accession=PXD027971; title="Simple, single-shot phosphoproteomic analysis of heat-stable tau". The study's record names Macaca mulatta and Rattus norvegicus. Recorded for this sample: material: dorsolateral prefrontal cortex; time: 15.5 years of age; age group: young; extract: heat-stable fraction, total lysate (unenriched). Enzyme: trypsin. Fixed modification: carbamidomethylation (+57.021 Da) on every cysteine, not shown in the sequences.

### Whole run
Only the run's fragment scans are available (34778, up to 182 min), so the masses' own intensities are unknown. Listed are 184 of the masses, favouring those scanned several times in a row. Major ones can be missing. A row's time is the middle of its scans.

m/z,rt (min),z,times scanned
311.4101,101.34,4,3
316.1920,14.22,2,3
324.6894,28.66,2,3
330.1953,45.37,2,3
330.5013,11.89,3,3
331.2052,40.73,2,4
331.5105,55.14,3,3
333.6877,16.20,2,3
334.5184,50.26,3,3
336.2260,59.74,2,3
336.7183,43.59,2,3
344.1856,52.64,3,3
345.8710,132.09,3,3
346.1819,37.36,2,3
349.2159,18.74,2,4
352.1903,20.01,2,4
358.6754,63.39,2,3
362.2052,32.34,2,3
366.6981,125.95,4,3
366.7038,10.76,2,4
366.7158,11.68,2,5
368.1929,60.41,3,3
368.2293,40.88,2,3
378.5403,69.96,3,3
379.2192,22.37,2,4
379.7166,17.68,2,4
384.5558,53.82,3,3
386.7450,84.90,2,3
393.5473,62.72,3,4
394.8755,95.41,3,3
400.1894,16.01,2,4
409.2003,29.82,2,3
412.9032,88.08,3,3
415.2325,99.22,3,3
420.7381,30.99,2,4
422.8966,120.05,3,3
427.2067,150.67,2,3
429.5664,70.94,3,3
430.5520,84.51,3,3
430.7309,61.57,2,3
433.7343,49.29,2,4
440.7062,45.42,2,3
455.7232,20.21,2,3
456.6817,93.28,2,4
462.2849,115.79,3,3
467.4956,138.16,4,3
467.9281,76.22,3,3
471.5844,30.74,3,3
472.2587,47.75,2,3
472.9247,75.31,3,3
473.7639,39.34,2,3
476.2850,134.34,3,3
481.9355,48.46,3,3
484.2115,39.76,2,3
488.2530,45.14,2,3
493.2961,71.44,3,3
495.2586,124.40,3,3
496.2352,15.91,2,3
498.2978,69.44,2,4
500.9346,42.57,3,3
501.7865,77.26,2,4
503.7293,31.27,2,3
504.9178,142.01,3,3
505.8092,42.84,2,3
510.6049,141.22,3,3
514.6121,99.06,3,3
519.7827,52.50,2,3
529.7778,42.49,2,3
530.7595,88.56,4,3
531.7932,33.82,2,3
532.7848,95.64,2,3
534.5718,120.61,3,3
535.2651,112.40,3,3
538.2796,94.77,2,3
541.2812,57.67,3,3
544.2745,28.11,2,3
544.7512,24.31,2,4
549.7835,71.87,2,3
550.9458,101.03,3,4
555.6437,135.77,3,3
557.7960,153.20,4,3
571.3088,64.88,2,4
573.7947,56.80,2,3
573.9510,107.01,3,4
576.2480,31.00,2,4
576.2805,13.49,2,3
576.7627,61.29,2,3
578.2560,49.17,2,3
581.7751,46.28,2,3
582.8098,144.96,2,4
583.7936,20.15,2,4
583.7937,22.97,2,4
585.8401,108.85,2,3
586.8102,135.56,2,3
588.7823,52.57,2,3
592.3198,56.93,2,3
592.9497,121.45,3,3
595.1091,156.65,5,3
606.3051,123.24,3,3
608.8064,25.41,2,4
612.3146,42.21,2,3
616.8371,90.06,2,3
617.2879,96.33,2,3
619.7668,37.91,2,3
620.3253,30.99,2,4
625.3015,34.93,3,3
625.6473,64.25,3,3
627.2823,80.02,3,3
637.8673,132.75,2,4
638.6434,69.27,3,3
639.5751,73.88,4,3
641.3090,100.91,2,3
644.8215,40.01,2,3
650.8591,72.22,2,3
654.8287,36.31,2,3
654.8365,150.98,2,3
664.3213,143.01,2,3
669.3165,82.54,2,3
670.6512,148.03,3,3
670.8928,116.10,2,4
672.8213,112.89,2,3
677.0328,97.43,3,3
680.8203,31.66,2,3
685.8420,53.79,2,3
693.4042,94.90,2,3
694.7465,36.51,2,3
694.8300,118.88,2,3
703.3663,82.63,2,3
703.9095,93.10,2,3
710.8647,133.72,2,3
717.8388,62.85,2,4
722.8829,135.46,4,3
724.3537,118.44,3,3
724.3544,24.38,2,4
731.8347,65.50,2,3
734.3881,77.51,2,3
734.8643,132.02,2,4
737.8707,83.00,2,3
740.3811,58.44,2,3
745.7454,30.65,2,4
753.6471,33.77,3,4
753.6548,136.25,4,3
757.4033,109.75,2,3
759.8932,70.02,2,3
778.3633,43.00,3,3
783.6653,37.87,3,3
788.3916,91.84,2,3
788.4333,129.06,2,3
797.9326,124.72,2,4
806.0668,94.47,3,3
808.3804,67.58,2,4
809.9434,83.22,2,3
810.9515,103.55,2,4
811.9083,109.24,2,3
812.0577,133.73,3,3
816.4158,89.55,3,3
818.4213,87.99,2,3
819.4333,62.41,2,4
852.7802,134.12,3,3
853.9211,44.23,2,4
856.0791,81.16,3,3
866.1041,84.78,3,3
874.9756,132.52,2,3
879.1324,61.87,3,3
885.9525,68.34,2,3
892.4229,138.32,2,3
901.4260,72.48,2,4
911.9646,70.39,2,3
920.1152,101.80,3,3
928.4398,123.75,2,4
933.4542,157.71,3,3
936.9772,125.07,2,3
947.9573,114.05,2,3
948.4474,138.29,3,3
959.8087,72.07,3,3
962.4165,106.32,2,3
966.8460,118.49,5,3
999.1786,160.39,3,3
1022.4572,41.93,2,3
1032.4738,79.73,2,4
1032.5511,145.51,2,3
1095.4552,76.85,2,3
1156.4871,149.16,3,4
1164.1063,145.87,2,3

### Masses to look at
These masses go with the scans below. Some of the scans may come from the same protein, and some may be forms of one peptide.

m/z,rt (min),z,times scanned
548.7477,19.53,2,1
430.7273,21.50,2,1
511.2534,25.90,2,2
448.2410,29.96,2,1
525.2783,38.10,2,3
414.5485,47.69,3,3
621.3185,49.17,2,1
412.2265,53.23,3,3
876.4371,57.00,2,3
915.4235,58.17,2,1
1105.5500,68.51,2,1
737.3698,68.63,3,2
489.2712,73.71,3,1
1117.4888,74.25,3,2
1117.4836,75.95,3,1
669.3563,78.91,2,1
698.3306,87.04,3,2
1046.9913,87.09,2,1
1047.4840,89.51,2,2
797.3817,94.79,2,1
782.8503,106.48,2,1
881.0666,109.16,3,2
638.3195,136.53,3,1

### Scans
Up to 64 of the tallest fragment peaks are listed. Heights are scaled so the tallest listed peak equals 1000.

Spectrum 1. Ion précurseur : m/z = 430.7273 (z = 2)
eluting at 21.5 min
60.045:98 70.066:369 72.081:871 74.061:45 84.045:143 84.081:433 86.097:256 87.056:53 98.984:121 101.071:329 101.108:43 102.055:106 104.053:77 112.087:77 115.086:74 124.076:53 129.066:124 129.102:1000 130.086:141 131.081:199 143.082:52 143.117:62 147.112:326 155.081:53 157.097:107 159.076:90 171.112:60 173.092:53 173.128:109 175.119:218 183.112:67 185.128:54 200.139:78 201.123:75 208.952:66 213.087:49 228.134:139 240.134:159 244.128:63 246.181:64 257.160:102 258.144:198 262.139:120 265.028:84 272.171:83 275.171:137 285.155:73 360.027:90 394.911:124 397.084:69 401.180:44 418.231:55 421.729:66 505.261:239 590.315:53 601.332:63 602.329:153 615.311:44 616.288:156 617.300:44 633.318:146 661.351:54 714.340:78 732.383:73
What each peak is: 147.11 -> y1, 262.14 -> y2, 418.23 -> y4, 505.26 -> y5, 633.32 -> y6, 732.38 -> y7, 129.07 -> b2, 228.13 -> b3, 714.34 -> b8, 129.10 -> y1-H2O, 130.09 -> y1-NH3, 244.13 -> y2-H2O, 615.31 -> y6-H2O, 616.29 -> y6-NH3, 101.07 -> a2, 200.14 -> a3, 60.05 -> immonium S, 72.08 -> immonium V, 84.05 -> immonium Q-NH3, 84.08 -> immonium K-NH3, 101.11 -> immonium K
Suggested sequence: GAVQSGVDK, probability 0.99
Protein: Perilipin (PLIN3, A0A5F7ZAS1)

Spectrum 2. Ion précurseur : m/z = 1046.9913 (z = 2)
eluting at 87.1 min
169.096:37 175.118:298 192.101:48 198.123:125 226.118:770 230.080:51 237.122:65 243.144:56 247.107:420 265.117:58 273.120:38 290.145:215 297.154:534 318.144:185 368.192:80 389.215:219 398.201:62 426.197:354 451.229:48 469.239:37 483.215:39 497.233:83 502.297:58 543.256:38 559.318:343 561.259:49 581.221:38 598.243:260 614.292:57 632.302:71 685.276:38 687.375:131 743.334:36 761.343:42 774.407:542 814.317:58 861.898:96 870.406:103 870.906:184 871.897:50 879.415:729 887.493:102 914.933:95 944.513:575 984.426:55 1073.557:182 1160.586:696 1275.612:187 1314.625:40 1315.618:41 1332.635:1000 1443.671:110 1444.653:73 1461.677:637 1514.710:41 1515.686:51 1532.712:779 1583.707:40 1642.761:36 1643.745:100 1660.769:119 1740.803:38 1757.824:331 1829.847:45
What each peak is: 175.12 -> y1, 290.15 -> y2, 389.22 -> y3, 502.30 -> y4, 559.32 -> y5, 687.38 -> y6, 774.41 -> y7, 887.49 -> y8, 944.51 -> y9, 1073.56 -> y10, 1160.59 -> y11, 1275.61 -> y12, 1332.64 -> y13, 1461.68 -> y14, 1532.71 -> y15, 1660.77 -> y16, 1757.82 -> y17, 879.42 -> y17^2+, 914.93 -> y18^2+, 265.12 -> b2, 561.26 -> b5, 632.30 -> b6, 761.34 -> b7, 273.12 -> y2-NH3, 1314.63 -> y13-H2O, 1315.62 -> y13-NH3, 1443.67 -> y14-H2O, 1444.65 -> y14-NH3, 1514.71 -> y15-H2O, 1515.69 -> y15-NH3, 1642.76 -> y16-H2O, 1643.75 -> y16-NH3, 1740.80 -> y17-NH3, 870.41 -> y17-H2O^2+, 870.91 -> y17-NH3^2+, 247.11 -> b2-H2O, 318.14 -> b3-H2O, 543.26 -> b5-H2O, 614.29 -> b6-H2O, 743.33 -> b7-H2O, 237.12 -> a2, 169.10 -> internal AP, 198.12 -> internal PQ-CO, 226.12 -> internal PQ, 297.15 -> internal APQ, 368.19 -> internal APQA, 398.20 -> internal TAPQ, 426.20 -> internal PQAE, 483.22 -> internal PQAEG, 598.24 -> internal PQAEGD
Suggested sequence: YTAPQAEGDSEGLSQGLVDR, probability 0.99
Protein: Chromogranin-A (CHGA, H9FPA7)

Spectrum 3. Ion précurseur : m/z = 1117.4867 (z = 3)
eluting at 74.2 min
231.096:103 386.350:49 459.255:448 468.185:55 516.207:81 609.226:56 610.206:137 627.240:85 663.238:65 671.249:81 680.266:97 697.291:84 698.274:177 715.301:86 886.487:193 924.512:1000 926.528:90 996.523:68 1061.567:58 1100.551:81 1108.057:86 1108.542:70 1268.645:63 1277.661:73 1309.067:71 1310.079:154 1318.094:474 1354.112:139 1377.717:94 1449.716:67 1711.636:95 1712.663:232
What each peak is: 459.26 -> y4, 924.51 -> y9, 1061.57 -> y10, 1377.72 -> y13, 1318.09 -> y24^2+, 231.10 -> b2, 516.21 -> b5, 715.30 -> b7, 1309.07 -> y24-H2O^2+, 627.24 -> b6-NH3, 697.29 -> b7-H2O, 698.27 -> b7-NH3, 671.25 -> internal PGEEEE
Suggested sequence: TEGNNQAPGEEEEEEEEATNTHPPASLPSQK selected as M+1, probability 0.35; or TEGNNQAPGEEEEEEEEATN(deam)THPPASLPSQK, probability 0.20
The extra dalton could be deamidation or an isotope peak.
Protein: Chromogranin-A (CHGA, H9FPA7), if the peptide is right

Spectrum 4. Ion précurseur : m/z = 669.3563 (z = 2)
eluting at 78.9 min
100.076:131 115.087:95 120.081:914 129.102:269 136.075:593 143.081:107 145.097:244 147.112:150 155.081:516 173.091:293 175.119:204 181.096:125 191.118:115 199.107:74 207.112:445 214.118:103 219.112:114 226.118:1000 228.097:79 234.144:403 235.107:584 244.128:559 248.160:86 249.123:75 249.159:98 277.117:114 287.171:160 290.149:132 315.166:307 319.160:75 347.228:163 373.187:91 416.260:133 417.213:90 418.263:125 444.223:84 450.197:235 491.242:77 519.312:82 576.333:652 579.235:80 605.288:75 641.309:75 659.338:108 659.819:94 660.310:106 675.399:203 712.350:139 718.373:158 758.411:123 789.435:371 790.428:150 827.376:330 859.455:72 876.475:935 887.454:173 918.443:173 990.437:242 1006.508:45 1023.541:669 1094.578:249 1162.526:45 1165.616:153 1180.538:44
What each peak is: 147.11 -> y1, 234.14 -> y2, 347.23 -> y3, 418.26 -> y4, 519.31 -> y5, 576.33 -> y6, 675.40 -> y7, 876.48 -> y9, 1023.54 -> y10, 1094.58 -> y11, 1165.62 -> y12, 173.09 -> b2, 244.13 -> b3, 315.17 -> b4, 129.10 -> y1-H2O, 859.46 -> y9-NH3, 1006.51 -> y10-NH3, 155.08 -> b2-H2O, 226.12 -> b3-H2O, 444.22 -> b5-H2O, 145.10 -> a2, 287.17 -> a4, 115.09 -> internal AA-CO, 143.08 -> internal AA, 191.12 -> internal AF-CO, 207.11 -> internal FS-CO, 214.12 -> internal NV, 219.11 -> internal AF, 235.11 -> internal FS, 290.15 -> internal AAF, 120.08 -> immonium F
Suggested sequence: ATAAFSNVGTAISK, probability 0.99
Protein: TPD52 like 1 (TPD52L1, A0A5F8APT0)

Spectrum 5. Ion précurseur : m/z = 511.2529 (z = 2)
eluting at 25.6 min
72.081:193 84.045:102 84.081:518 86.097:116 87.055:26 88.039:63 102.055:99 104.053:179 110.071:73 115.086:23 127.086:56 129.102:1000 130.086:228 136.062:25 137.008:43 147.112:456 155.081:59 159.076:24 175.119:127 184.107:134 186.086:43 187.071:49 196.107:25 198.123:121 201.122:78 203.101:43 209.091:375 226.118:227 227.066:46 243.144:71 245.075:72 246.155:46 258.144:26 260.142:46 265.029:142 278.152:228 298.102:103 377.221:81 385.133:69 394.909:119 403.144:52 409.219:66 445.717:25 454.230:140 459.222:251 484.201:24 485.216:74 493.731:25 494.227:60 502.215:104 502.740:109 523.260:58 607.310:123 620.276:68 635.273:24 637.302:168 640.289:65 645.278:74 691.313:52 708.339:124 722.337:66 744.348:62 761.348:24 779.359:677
What each peak is: 147.11 -> y1, 278.15 -> y2, 377.22 -> y3, 607.31 -> y5, 722.34 -> y6, 779.36 -> y7, 454.23 -> y8^2+, 243.14 -> b2, 645.28 -> b6, 744.35 -> b7, 129.10 -> y1-H2O, 130.09 -> y1-NH3, 260.14 -> y2-H2O, 761.35 -> y7-H2O, 445.72 -> y8-NH3^2+, 226.12 -> b2-NH3, 87.06 -> a1, 502.74 -> parent-NH3^2+, 403.14 -> internal GDTE, 72.08 -> immonium V, 84.05 -> immonium E-H2O, 84.08 -> immonium K-NH3, 88.04 -> immonium D, 102.06 -> immonium E, 104.05 -> immonium M
Suggested sequence: NKGDTEVMK, probability 0.99
Protein: Chromogranin-A (CHGA, H9FPA7)

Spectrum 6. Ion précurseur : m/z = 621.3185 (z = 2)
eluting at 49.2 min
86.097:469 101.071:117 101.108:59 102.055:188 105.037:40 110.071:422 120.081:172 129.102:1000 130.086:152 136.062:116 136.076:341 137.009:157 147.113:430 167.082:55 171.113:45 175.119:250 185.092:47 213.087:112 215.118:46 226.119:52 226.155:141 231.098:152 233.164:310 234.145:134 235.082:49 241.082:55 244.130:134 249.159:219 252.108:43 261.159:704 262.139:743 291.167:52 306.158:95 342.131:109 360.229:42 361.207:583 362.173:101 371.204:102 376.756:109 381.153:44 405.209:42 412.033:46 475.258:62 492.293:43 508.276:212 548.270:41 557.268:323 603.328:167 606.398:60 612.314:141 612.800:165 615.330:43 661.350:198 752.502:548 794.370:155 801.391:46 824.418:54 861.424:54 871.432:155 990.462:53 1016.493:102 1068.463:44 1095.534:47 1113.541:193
What each peak is: 147.11 -> y1, 234.15 -> y2, 371.20 -> y3, 615.33 -> y5, 801.39 -> y7, 1016.49 -> y9, 1113.54 -> y10, 557.27 -> y10^2+, 226.16 -> b2, 871.43 -> b8, 1095.53 -> b10, 548.27 -> b10^2+, 129.10 -> y1-H2O, 130.09 -> y1-NH3, 101.11 -> a1, 612.31 -> parent-H2O^2+, 612.80 -> parent-NH3^2+, 86.10 -> immonium L/I, 101.07 -> immonium Q, 110.07 -> immonium H
Suggested sequence: KPSQADMLHSK, probability 0.99
Protein: Ermin (ERMN, A0A1D5Q5I2)

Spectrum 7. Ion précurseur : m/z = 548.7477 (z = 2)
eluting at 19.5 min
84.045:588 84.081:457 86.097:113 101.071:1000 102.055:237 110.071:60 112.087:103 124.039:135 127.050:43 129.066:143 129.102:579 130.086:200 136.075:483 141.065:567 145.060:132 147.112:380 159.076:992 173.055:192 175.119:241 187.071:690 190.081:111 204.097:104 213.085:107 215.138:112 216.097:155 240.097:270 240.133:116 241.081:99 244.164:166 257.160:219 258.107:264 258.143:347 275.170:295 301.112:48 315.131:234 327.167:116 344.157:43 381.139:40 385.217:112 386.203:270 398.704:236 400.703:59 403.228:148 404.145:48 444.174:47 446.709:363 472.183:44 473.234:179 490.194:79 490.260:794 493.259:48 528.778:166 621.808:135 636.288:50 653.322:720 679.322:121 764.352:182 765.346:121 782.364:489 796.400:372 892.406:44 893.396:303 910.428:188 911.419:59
What each peak is: 147.11 -> y1, 275.17 -> y2, 403.23 -> y3, 490.26 -> y4, 653.32 -> y5, 327.17 -> y5^2+, 782.36 -> y6, 910.43 -> y7, 187.07 -> b2, 315.13 -> b3, 444.17 -> b4, 129.10 -> y1-H2O, 130.09 -> y1-NH3, 257.16 -> y2-H2O, 258.14 -> y2-NH3, 385.22 -> y3-H2O, 386.20 -> y3-NH3, 473.23 -> y4-NH3, 764.35 -> y6-H2O, 765.35 -> y6-NH3, 892.41 -> y7-H2O, 893.40 -> y7-NH3, 446.71 -> y7-H2O^2+, 159.08 -> a2, 216.10 -> internal SQ, 240.10 -> internal EQ-H2O, 258.11 -> internal EQ, 344.16 -> internal SQQ, 84.05 -> immonium E-H2O, 84.08 -> immonium K-NH3, 101.07 -> immonium Q, 102.06 -> immonium E, 136.08 -> immonium Y
Suggested sequence: GEQEYSQQK, probability 0.99
Protein: Chromogranin-A (CHGA, H9FPA7)

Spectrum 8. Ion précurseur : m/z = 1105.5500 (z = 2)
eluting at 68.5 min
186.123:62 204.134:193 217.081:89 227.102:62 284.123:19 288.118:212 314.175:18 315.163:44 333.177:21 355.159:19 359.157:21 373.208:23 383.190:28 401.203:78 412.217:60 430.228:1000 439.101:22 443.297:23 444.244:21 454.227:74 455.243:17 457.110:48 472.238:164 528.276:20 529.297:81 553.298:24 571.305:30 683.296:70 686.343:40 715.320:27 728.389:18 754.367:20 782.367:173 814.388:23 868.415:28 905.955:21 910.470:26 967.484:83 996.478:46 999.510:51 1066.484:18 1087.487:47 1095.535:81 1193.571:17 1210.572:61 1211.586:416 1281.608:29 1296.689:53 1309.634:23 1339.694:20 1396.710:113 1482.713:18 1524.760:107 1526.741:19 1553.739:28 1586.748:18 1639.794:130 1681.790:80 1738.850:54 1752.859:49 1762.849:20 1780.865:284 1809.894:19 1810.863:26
What each peak is: 204.13 -> y2, 333.18 -> y3, 430.23 -> y4, 529.30 -> y5, 728.39 -> y7, 1211.59 -> y12, 1339.69 -> y13, 1396.71 -> y14, 1524.76 -> y16, 1639.79 -> y17, 1738.85 -> y18, 1809.89 -> y19, 217.08 -> b2, 288.12 -> b3, 401.20 -> b4, 472.24 -> b5, 571.31 -> b6, 686.34 -> b7, 814.39 -> b9, 999.51 -> b11, 1482.71 -> b16, 1553.74 -> b17, 1681.79 -> b18, 1780.87 -> b19, 186.12 -> y2-H2O, 315.16 -> y3-H2O, 412.22 -> y4-H2O, 1193.57 -> y12-H2O, 754.37 -> y16-NH3^2+, 383.19 -> b4-H2O, 454.23 -> b5-H2O, 553.30 -> b6-H2O, 1762.85 -> b19-H2O, 373.21 -> a4, 444.24 -> a5, 227.10 -> internal PE, 284.12 -> internal PEG, 355.16 -> internal PGAE
Suggested sequence: SEALAVDGAGKPGAEEAQVPEGK, probability 0.99
Protein: Chromogranin-A (CHGA, H9FPA7)

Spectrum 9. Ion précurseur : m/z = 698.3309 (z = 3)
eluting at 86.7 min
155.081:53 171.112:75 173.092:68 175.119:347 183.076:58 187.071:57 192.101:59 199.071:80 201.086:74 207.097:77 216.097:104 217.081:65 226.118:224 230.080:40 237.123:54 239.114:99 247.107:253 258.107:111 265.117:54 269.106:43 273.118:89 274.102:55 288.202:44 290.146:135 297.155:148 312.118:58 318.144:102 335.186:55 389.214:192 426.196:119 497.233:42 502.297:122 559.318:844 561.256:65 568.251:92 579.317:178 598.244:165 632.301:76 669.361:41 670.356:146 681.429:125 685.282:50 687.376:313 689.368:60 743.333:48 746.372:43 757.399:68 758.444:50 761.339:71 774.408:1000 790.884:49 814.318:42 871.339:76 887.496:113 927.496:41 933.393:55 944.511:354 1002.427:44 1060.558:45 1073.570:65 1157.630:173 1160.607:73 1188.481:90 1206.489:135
Same neutral mass as scan 2, in a different charge state and at about the same time. The peaks in common include scan 2's y2, y3, y4, y5, y6, y7, y8 and y9.
What each peak is: 175.12 -> y1, 290.15 -> y2, 389.21 -> y3, 502.30 -> y4, 559.32 -> y5, 687.38 -> y6, 774.41 -> y7, 887.50 -> y8, 944.51 -> y9, 265.12 -> b2, 632.30 -> b6, 761.34 -> b7, 933.39 -> b9, 1206.49 -> b12, 273.12 -> y2-NH3, 669.36 -> y6-H2O, 670.36 -> y6-NH3, 335.19 -> y6-H2O^2+, 247.11 -> b2-H2O, 318.14 -> b3-H2O, 743.33 -> b7-H2O, 1188.48 -> b12-H2O, 237.12 -> a2, 155.08 -> internal TA-H2O, 171.11 -> internal GL, 173.09 -> internal TA, 183.08 -> internal AE-H2O, 187.07 -> internal EG, 199.07 -> internal SE-H2O, 201.09 -> internal AE, 216.10 -> internal SQ, 217.08 -> internal SE, 226.12 -> internal PQ, 258.11 -> internal AEG, 274.10 -> internal SEG, 297.16 -> internal APQ, 426.20 -> internal PQAE, 598.24 -> internal PQAEGD
Suggested sequence: YTAPQAEGDSEGLSQGLVDR, probability 0.99
Protein: Chromogranin-A (CHGA, H9FPA7)

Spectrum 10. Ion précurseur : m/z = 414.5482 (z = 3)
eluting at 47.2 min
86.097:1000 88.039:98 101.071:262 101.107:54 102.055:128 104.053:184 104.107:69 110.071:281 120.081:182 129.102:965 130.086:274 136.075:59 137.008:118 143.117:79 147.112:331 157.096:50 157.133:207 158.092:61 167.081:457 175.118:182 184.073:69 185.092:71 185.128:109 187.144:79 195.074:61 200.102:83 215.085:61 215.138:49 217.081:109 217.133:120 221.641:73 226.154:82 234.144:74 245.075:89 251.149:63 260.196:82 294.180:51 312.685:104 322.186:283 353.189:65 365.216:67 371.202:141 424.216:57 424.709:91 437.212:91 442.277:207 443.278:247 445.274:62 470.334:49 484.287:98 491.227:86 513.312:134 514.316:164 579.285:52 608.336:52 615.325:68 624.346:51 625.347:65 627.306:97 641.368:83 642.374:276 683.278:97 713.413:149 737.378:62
Same neutral mass as scan 6, in a different charge state, but 2 min earlier. Shared peaks include that scan's b2, y1, y2, y3 and y5.
What each peak is: 147.11 -> y1, 234.14 -> y2, 371.20 -> y3, 484.29 -> y4, 615.33 -> y5, 226.15 -> b2, 157.10 -> b3^2+, 627.31 -> b6, 129.10 -> y1-H2O, 130.09 -> y1-NH3, 353.19 -> y3-H2O, 424.22 -> b4-NH3, 101.11 -> a1, 86.10 -> immonium L/I, 88.04 -> immonium D, 101.07 -> immonium Q, 104.05 -> immonium M, 110.07 -> immonium H
Suggested sequence: KPSQADMLHSK, probability 0.99
Protein: Ermin (ERMN, A0A1D5Q5I2)

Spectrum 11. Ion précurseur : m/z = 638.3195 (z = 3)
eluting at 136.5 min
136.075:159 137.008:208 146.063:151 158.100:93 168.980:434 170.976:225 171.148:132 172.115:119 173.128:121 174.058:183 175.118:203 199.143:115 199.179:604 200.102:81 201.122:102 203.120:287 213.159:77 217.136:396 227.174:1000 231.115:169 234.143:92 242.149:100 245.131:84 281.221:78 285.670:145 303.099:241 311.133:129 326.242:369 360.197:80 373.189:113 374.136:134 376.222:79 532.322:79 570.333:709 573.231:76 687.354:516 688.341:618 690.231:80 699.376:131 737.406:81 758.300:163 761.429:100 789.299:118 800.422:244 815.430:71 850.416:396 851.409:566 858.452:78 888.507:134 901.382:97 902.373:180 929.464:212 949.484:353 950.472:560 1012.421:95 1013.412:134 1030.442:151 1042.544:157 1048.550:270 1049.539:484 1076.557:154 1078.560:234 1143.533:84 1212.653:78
What each peak is: 175.12 -> y1, 360.20 -> y3, 570.33 -> y5, 285.67 -> y5^2+, 699.38 -> y6, 800.42 -> y7, 929.46 -> y8, 1042.54 -> y9, 1212.65 -> y11, 174.06 -> b1, 303.10 -> b2, 374.14 -> b3, 573.23 -> b5, 146.06 -> a1
Suggested sequence: (ac)-MEAQAQGLLETEPLQGR, probability 0.99
Protein: TPD52 like 1 (TPD52L1, A0A5F8APT0)

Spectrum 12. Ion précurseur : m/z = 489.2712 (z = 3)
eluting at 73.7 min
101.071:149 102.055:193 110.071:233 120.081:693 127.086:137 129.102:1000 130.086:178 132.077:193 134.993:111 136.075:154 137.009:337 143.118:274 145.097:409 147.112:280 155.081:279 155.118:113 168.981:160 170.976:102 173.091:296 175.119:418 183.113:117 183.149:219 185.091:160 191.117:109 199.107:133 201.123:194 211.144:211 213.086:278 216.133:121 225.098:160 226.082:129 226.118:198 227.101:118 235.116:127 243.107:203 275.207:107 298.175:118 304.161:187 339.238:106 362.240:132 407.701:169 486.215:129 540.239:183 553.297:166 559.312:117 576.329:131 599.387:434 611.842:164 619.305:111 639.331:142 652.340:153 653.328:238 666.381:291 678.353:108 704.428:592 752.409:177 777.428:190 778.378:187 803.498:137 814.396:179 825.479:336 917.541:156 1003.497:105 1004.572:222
Compared with scan 4, the neutral mass is about 128.09 Da heavier. Shared peaks include that scan's b2 and y1. Shifted by that mass: scan 4's y2 to 362.24 (y3 here), y6 to 704.43 (y7 here), y7 to 803.50 (y8 here), y9 to 1004.57 (y10 here).
What each peak is: 147.11 -> y1, 275.21 -> y2, 362.24 -> y3, 704.43 -> y7, 803.50 -> y8, 917.54 -> y9, 1004.57 -> y10, 576.33 -> y11^2+, 611.84 -> y12^2+, 173.09 -> b2, 129.10 -> y1-H2O, 130.09 -> y1-NH3, 155.08 -> b2-H2O, 226.12 -> b3-H2O, 145.10 -> a2, 216.13 -> a3, 120.08 -> immonium F
Suggested sequence: ATAAFSNVGTAISKK, probability 0.99
Protein: TPD52 like 1 (TPD52L1, A0A5F8APT0)

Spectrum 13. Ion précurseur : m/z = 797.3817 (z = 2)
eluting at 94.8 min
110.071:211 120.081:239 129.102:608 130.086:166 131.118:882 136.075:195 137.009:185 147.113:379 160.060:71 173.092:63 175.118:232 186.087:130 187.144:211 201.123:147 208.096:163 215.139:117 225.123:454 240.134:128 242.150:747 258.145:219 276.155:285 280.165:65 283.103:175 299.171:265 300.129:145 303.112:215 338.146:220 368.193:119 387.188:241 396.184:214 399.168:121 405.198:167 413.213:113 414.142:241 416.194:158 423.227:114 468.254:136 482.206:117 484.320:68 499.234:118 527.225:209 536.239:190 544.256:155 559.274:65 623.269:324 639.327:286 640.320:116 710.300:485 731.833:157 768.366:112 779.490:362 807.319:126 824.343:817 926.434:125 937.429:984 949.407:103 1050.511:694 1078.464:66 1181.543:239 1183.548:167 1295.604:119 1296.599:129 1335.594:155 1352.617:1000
What each peak is: 147.11 -> y1, 276.16 -> y2, 405.20 -> y3, 536.24 -> y4, 623.27 -> y5, 710.30 -> y6, 824.34 -> y7, 937.43 -> y8, 1050.51 -> y9, 1181.54 -> y10, 1295.60 -> y11, 1352.62 -> y12, 242.15 -> b2, 299.17 -> b3, 413.21 -> b4, 544.26 -> b5, 129.10 -> y1-H2O, 130.09 -> y1-NH3, 258.15 -> y2-H2O, 387.19 -> y3-H2O, 807.32 -> y7-NH3, 1335.59 -> y12-NH3, 731.83 -> y13-H2O^2+, 225.12 -> b2-NH3, 396.18 -> b4-NH3, 527.23 -> b5-NH3, 639.33 -> b6-H2O, 186.09 -> internal QG, 300.13 -> internal QGN, 303.11 -> internal GNM, 416.19 -> internal GNML, 1296.60 -> y11 isotope
Suggested sequence: LQGNMLLNSSMEEK, probability 0.99
Protein: Ermin (ERMN, A0A1D5Q5I2)

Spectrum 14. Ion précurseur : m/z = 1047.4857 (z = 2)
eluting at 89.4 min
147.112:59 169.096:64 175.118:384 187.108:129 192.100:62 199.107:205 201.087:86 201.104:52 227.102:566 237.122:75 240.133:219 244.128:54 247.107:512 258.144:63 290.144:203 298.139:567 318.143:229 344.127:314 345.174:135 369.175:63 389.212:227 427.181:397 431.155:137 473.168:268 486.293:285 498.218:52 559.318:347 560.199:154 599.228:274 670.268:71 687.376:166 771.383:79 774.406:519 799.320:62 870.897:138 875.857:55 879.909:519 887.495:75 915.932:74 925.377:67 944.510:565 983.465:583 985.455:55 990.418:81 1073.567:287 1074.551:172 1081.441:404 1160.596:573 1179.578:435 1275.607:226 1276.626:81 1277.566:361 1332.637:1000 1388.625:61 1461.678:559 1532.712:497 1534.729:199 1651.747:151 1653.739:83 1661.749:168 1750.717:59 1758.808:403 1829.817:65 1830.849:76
Against scan 9, the neutral mass is about 0.99 Da heavier. The peaks in common include that scan's y1, y2, y3, y5, y6, y7, y8 and y9.
What each peak is: 175.12 -> y1, 290.14 -> y2, 389.21 -> y3, 559.32 -> y5, 687.38 -> y6, 774.41 -> y7, 887.50 -> y8, 944.51 -> y9, 1073.57 -> y10, 1160.60 -> y11, 1275.61 -> y12, 1332.64 -> y13, 1461.68 -> y14, 1532.71 -> y15, 1661.75 -> y16, 1758.81 -> y17, 879.91 -> y17^2+, 870.90 -> y17-H2O^2+, 247.11 -> b2-H2O, 318.14 -> b3-H2O, 237.12 -> a2, 169.10 -> internal AP, 199.11 -> internal PQ(deam)-CO, 201.09 -> internal Q(deam)A, 227.10 -> internal PQ(deam), 240.13 -> internal GLS-H2O, 258.14 -> internal GLS, 298.14 -> internal APQ(deam), 369.18 -> internal APQ(deam)A, 427.18 -> internal PQ(deam)AE, 599.23 -> internal PQ(deam)AEGD
Suggested sequence: YTAPQ(deam)AEGDSEGLSQGLVDR, probability 0.99
Protein: Chromogranin-A (CHGA, H9FPA7)

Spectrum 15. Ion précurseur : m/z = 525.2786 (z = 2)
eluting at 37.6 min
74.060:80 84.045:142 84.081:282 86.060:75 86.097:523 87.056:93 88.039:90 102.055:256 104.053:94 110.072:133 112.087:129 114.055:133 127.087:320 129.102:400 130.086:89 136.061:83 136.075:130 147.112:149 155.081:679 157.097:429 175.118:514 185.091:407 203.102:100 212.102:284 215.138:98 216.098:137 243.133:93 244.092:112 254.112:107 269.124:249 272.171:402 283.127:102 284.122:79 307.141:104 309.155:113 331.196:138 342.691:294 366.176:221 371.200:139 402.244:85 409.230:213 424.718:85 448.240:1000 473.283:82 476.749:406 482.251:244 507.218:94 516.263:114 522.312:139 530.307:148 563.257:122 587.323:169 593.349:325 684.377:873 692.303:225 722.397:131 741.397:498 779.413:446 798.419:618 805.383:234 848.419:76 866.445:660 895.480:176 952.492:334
What each peak is: 175.12 -> y1, 402.24 -> y4, 473.28 -> y5, 530.31 -> y6, 587.32 -> y7, 684.38 -> y8, 342.69 -> y8^2+, 741.40 -> y9, 371.20 -> y9^2+, 798.42 -> y10, 448.24 -> y11^2+, 952.49 -> y12, 476.75 -> y12^2+, 155.08 -> b2, 309.16 -> b4, 366.18 -> b5, 127.09 -> a2, 129.10 -> internal GV-CO, 157.10 -> internal GV, 212.10 -> internal GPG, 269.12 -> internal GPGG, 112.09 -> immonium R-NH3
Suggested sequence: PGPGGPGGAGVAR, probability 0.99
Protein: Neurogranin (NRGN, F6THG0)

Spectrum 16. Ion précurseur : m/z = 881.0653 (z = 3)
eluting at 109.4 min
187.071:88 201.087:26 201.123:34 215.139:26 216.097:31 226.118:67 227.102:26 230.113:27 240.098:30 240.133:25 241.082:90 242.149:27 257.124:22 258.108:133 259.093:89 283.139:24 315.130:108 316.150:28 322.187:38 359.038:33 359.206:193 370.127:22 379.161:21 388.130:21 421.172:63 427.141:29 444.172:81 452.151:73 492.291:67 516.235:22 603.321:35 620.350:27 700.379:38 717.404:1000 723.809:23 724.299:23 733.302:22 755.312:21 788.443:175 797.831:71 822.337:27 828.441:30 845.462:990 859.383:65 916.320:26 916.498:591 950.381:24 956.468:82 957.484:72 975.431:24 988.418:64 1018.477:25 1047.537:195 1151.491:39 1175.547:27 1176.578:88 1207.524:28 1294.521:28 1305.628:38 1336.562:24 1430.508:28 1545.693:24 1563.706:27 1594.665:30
Against scan 7, the neutral mass is about 1544.69 Da heavier. Recurring here: scan 7's b2, b3 and b4.
What each peak is: 322.19 -> y2, 492.29 -> y4, 620.35 -> y5, 717.40 -> y6, 359.21 -> y6^2+, 788.44 -> y7, 845.46 -> y8, 916.50 -> y9, 1047.54 -> y10, 1176.58 -> y11, 1305.63 -> y12, 1563.71 -> y14, 187.07 -> b2, 315.13 -> b3, 444.17 -> b4, 950.38 -> b8, 1207.52 -> b10, 1336.56 -> b11, 733.30 -> b12^2+, 1594.67 -> b13, 797.83 -> b13^2+, 603.32 -> y5-NH3, 700.38 -> y6-NH3, 828.44 -> y8-NH3, 1545.69 -> y14-H2O, 427.14 -> b4-NH3, 724.30 -> b12-H2O^2+, 1151.49 -> b21-H2O^2+, 216.10 -> internal SQ, 226.12 -> internal PQ, 230.11 -> internal EQ-CO, 240.10 -> internal EQ-H2O, 241.08 -> internal EE-H2O, 257.12 -> internal QQ, 258.11 -> internal EQ, 259.09 -> internal EE, 283.14 -> internal PQG, 379.16 -> internal YSQ, 421.17 -> internal QEY
Suggested sequence: GEQEYSQQKEEEEMAGAPQGLFR, probability 0.99
Protein: Chromogranin-A (CHGA, H9FPA7)

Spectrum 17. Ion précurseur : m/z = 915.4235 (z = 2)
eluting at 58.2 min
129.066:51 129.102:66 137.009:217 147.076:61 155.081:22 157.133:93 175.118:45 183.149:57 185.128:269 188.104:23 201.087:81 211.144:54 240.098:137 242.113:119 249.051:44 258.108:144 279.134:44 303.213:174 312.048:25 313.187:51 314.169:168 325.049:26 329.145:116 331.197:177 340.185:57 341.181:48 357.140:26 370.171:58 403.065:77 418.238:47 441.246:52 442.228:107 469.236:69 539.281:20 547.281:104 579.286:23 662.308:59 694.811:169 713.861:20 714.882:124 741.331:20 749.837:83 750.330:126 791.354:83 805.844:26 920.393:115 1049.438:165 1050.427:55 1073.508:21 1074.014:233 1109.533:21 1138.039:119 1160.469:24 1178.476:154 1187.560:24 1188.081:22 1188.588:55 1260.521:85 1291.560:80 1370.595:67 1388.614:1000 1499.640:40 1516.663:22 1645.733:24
What each peak is: 303.21 -> y2, 418.24 -> y3, 547.28 -> y4, 662.31 -> y5, 791.35 -> y6, 920.39 -> y7, 1049.44 -> y8, 1178.48 -> y9, 1291.56 -> y10, 1388.61 -> y11, 694.81 -> y11^2+, 1516.66 -> y12, 185.13 -> b2, 314.17 -> b3, 442.23 -> b4, 539.28 -> b5, 129.10 -> y1-H2O, 1160.47 -> y9-H2O, 1370.60 -> y11-H2O, 1499.64 -> y12-NH3, 749.84 -> y12-H2O^2+, 750.33 -> y12-NH3^2+, 157.13 -> a2, 183.15 -> internal PL-CO, 201.09 -> internal AE, 211.14 -> internal PL, 240.10 -> internal EQ-H2O, 258.11 -> internal EQ, 329.15 -> internal AEQ, 340.19 -> internal PLE
Suggested sequence: IAEQPLEEEEDEDRK, probability 0.99
Protein: Ermin (ERMN, A0A1D5Q5I2)

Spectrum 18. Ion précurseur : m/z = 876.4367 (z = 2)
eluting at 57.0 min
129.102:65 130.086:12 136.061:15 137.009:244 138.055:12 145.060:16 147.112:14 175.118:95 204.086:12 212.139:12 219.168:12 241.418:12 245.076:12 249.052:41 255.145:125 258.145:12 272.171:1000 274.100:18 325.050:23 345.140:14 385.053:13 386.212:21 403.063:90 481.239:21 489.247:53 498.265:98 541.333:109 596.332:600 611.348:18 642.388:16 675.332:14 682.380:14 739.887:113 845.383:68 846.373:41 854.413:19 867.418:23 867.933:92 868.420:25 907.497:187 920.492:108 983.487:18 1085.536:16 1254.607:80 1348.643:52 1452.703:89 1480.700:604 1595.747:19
What each peak is: 175.12 -> y1, 272.17 -> y2, 498.27 -> y4, 611.35 -> y5, 682.38 -> y6, 907.50 -> y8, 596.33 -> y11^2+, 739.89 -> y14^2+, 145.06 -> b2, 274.10 -> b3, 345.14 -> b4, 1254.61 -> b13, 1480.70 -> b15, 255.15 -> y2-NH3, 481.24 -> y4-NH3, 1452.70 -> a15
Suggested sequence: SGEATDGARPQALPEPR, probability 0.99
Protein: Chromogranin-A (CHGA, H9FPA7)

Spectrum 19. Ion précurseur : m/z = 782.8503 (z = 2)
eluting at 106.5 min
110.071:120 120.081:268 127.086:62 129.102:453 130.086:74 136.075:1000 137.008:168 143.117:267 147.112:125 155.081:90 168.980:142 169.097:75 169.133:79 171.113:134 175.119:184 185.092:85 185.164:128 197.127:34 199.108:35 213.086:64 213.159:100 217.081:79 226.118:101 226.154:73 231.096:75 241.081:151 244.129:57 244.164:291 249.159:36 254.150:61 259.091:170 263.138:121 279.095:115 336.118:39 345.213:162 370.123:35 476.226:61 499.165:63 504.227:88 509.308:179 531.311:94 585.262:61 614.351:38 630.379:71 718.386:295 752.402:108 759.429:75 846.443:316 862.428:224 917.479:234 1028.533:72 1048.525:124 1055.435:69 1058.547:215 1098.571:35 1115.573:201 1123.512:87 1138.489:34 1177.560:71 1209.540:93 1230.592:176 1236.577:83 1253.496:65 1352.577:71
What each peak is: 175.12 -> y1, 718.39 -> y6, 846.44 -> y8, 917.48 -> y9, 1048.53 -> y10, 1177.56 -> y11, 259.09 -> b2, 241.08 -> b2-H2O, 370.12 -> b3-H2O, 499.17 -> b4-H2O, 231.10 -> a2, 226.12 -> internal GAP, 120.08 -> immonium F
Suggested sequence: EEEEMAGAPQ(deam)GLFR, probability 0.90
Protein: Chromogranin-A (CHGA, H9FPA7)

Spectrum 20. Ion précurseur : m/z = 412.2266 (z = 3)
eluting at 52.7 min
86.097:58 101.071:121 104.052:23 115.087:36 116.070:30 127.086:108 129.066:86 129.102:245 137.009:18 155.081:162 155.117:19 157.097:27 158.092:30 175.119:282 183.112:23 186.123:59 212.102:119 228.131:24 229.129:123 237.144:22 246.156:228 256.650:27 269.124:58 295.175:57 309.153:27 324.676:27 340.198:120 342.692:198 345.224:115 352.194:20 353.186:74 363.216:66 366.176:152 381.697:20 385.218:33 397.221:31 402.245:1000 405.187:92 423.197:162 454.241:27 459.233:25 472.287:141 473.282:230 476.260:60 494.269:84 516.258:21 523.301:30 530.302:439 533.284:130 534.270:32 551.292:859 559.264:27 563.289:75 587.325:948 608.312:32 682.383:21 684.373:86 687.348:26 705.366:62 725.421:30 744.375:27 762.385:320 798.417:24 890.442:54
Compared with scan 15, this peptide measures about 185.12 Da heavier. Recurring here: that scan's y1, y4, y5, y6, y7, y8, y8^2+ and y10. Moved by the same mass: scan 15's b2 to 340.20 (b4 here), b4 to 494.27 (b6 here), b5 to 551.29 (b7 here).
What each peak is: 175.12 -> y1, 246.16 -> y2, 345.22 -> y3, 402.25 -> y4, 473.28 -> y5, 237.14 -> y5^2+, 530.30 -> y6, 587.33 -> y7, 684.37 -> y8, 342.69 -> y8^2+, 798.42 -> y10, 186.12 -> b2, 340.20 -> b4, 494.27 -> b6, 551.29 -> b7, 324.68 -> b8^2+, 705.37 -> b9, 353.19 -> b9^2+, 762.39 -> b10, 381.70 -> b10^2+, 890.44 -> b12, 158.09 -> y1-NH3, 229.13 -> y2-NH3, 385.22 -> y4-NH3, 476.26 -> b6-H2O, 533.28 -> b7-H2O, 534.27 -> b7-NH3, 744.38 -> b10-H2O, 523.30 -> a7, 101.07 -> internal GA-CO, 127.09 -> internal GP-CO, 129.07 -> internal GA, 129.10 -> internal GV-CO, 155.08 -> internal GP, 157.10 -> internal GV, 212.10 -> internal GPG, 228.13 -> internal AGV, 269.12 -> internal GPGG, 309.15 -> internal GPGP, 366.18 -> internal PGPGG, 423.20 -> internal PGGPGG
Suggested sequence: KGPGPGGPGGAGVAR, probability 0.99
Protein: Neurogranin (NRGN, F6THG0)

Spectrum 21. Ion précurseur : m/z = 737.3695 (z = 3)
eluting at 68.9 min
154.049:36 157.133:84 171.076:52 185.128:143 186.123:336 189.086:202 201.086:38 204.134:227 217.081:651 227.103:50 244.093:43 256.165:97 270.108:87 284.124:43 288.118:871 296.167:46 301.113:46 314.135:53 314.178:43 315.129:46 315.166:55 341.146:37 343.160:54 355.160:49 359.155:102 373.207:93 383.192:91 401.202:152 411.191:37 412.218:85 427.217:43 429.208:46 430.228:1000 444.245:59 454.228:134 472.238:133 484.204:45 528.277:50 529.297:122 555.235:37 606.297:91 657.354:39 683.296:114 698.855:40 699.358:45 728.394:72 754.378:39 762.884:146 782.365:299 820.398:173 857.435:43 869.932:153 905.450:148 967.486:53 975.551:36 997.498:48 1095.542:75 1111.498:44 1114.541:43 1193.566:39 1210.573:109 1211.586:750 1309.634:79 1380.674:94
The same neutral mass as scan 8, in a different charge state and at about the same time. Shared peaks include that scan's b3, b4, b5, y2, y4, y5, y7 and y12.
What each peak is: 204.13 -> y2, 430.23 -> y4, 529.30 -> y5, 657.35 -> y6, 728.39 -> y7, 857.44 -> y8, 1114.54 -> y11, 1211.59 -> y12, 606.30 -> y12^2+, 698.86 -> y14^2+, 762.88 -> y16^2+, 820.40 -> y17^2+, 869.93 -> y18^2+, 905.45 -> y19^2+, 217.08 -> b2, 288.12 -> b3, 401.20 -> b4, 472.24 -> b5, 186.12 -> y2-H2O, 315.17 -> y3-H2O, 412.22 -> y4-H2O, 1193.57 -> y12-H2O, 754.38 -> y16-NH3^2+, 270.11 -> b3-H2O, 383.19 -> b4-H2O, 454.23 -> b5-H2O, 189.09 -> a2, 373.21 -> a4, 444.25 -> a5, 157.13 -> internal AL-CO, 185.13 -> internal AL, 201.09 -> internal EA, 227.10 -> internal PE, 244.09 -> internal DGA, 256.17 -> internal ALA, 284.12 -> internal PEG, 301.11 -> internal DGAG, 343.16 -> internal AVDG, 355.16 -> internal PGAE, 484.20 -> internal PGAEE, 699.36 -> y14^2+ isotope
Suggested sequence: SEALAVDGAGKPGAEEAQVPEGK, probability 0.99
Protein: Chromogranin-A (CHGA, H9FPA7)

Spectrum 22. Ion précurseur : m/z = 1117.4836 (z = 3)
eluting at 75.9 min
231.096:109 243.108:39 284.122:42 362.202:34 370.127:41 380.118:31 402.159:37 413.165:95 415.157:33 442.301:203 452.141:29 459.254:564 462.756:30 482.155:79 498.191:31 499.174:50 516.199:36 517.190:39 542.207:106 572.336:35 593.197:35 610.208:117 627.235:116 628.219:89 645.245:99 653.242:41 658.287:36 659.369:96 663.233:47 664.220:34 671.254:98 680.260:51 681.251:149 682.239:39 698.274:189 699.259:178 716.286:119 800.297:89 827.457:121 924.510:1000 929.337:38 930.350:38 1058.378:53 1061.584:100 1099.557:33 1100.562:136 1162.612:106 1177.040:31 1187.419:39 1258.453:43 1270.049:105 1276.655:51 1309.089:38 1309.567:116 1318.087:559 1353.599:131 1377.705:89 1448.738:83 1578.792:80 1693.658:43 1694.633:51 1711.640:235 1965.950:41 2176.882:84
What each peak is: 362.20 -> y3, 459.25 -> y4, 572.34 -> y5, 659.37 -> y6, 827.46 -> y8, 924.51 -> y9, 462.76 -> y9^2+, 1162.61 -> y11, 1276.66 -> y12, 1377.71 -> y13, 1448.74 -> y14, 1318.09 -> y24^2+, 1353.60 -> y25^2+, 231.10 -> b2, 402.16 -> b4, 516.20 -> b5, 645.25 -> b6, 716.29 -> b7, 1309.57 -> y24-NH3^2+, 498.19 -> b5-H2O, 499.17 -> b5-NH3, 627.24 -> b6-H2O, 628.22 -> b6-NH3, 698.27 -> b7-H2O, 699.26 -> b7-NH3, 284.12 -> internal PGE, 413.17 -> internal PGEE, 415.16 -> internal EGNN, 542.21 -> internal PGEEE
Suggested sequence: TEGNNQ(deam)APGEEEEEEEEATNTHPPASLPSQK, probability 0.85; or TEGNN(deam)QAPGEEEEEEEEATNTHPPASLPSQK, probability 0.10
Localization is not certain.
Protein: Chromogranin-A (CHGA, H9FPA7)

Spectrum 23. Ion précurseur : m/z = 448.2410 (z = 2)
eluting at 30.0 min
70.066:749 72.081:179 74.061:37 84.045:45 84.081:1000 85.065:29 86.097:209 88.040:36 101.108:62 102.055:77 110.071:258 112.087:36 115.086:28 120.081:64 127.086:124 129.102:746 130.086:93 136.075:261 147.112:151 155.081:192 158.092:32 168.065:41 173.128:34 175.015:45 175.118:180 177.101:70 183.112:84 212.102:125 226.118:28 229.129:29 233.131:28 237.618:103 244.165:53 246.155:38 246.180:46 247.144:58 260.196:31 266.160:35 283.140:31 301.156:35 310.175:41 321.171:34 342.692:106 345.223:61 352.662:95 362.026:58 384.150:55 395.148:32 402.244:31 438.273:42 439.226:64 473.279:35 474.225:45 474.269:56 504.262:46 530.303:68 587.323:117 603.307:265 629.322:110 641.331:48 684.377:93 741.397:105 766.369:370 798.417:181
Against scan 15, this peptide measures about 154.08 Da lighter. Recurring here: scan 15's y4, y5, y6, y7, y8, y8^2+, y9 and y10. Shifted by that mass: that scan's b5 to 212.10 (b3 here).
What each peak is: 175.12 -> y1, 246.16 -> y2, 345.22 -> y3, 402.24 -> y4, 473.28 -> y5, 530.30 -> y6, 587.32 -> y7, 684.38 -> y8, 342.69 -> y8^2+, 741.40 -> y9, 798.42 -> y10, 155.08 -> b2, 212.10 -> b3, 158.09 -> y1-NH3, 229.13 -> y2-NH3, 127.09 -> a2, 283.14 -> internal PGGA, 439.23 -> internal PGGAGV, 70.07 -> immonium P, 72.08 -> immonium V, 112.09 -> immonium R-NH3
Suggested sequence: PGGPGGAGVAR, probability 0.99
Protein: Neurogranin (NRGN, F6THG0)

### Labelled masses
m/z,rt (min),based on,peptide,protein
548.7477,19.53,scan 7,GEQEYSQQK,CHGA
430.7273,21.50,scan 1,GAVQSGVDK,PLIN3
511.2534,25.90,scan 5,NKGDTEVMK,CHGA
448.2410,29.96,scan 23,PGGPGGAGVAR,NRGN
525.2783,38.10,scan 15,PGPGGPGGAGVAR,NRGN
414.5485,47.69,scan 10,KPSQADMLHSK,ERMN
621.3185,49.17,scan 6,KPSQADMLHSK,ERMN
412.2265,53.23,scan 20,KGPGPGGPGGAGVAR,NRGN
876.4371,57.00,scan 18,SGEATDGARPQALPEPR,CHGA
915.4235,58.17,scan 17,IAEQPLEEEEDEDRK,ERMN
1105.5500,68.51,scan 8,SEALAVDGAGKPGAEEAQVPEGK,CHGA
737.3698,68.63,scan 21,SEALAVDGAGKPGAEEAQVPEGK,CHGA
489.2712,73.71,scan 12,ATAAFSNVGTAISKK,TPD52L1
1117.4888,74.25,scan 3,TEGNNQAPGEEEEEEEEATNTHPPASLPSQK selected as M+1 (only a guess),"CHGA, if the peptide is right"
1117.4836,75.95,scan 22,TEGNNQ(deam)APGEEEEEEEEATNTHPPASLPSQK (site uncertain),CHGA
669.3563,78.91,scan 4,ATAAFSNVGTAISK,TPD52L1
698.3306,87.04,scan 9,YTAPQAEGDSEGLSQGLVDR,CHGA
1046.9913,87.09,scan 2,YTAPQAEGDSEGLSQGLVDR,CHGA
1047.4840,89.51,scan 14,YTAPQ(deam)AEGDSEGLSQGLVDR,CHGA
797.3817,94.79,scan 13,LQGNMLLNSSMEEK,ERMN
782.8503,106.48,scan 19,EEEEMAGAPQ(deam)GLFR,CHGA
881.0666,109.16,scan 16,GEQEYSQQKEEEEMAGAPQGLFR,CHGA
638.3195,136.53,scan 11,(ac)-MEAQAQGLLETEPLQGR,TPD52L1

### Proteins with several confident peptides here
- Scans 2, 5, 7, 8, 9, 14, 16, 18, 19, 21 and 22: 8 peptides of Chromogranin-A (CHGA, H9FPA7). These scans cover residues 26-34, 142-158, 163-213 and 274-319 of its 458 residues. Scan 3 may belong here too.
- Scans 4, 11 and 12: 3 peptides of TPD52 like 1 (TPD52L1, A0A5F8APT0). These scans cover residues 1-17 and 110-124 of its 209 residues.
- Scans 6, 10, 13 and 17: 3 peptides of Ermin (ERMN, A0A1D5Q5I2). These scans cover residues 100-113, 169-183 and 199-209 of its 320 residues.
- Scans 15, 20 and 23: 3 peptides of Neurogranin (NRGN, F6THG0). These scans cover residues 54-68 of its 78 residues.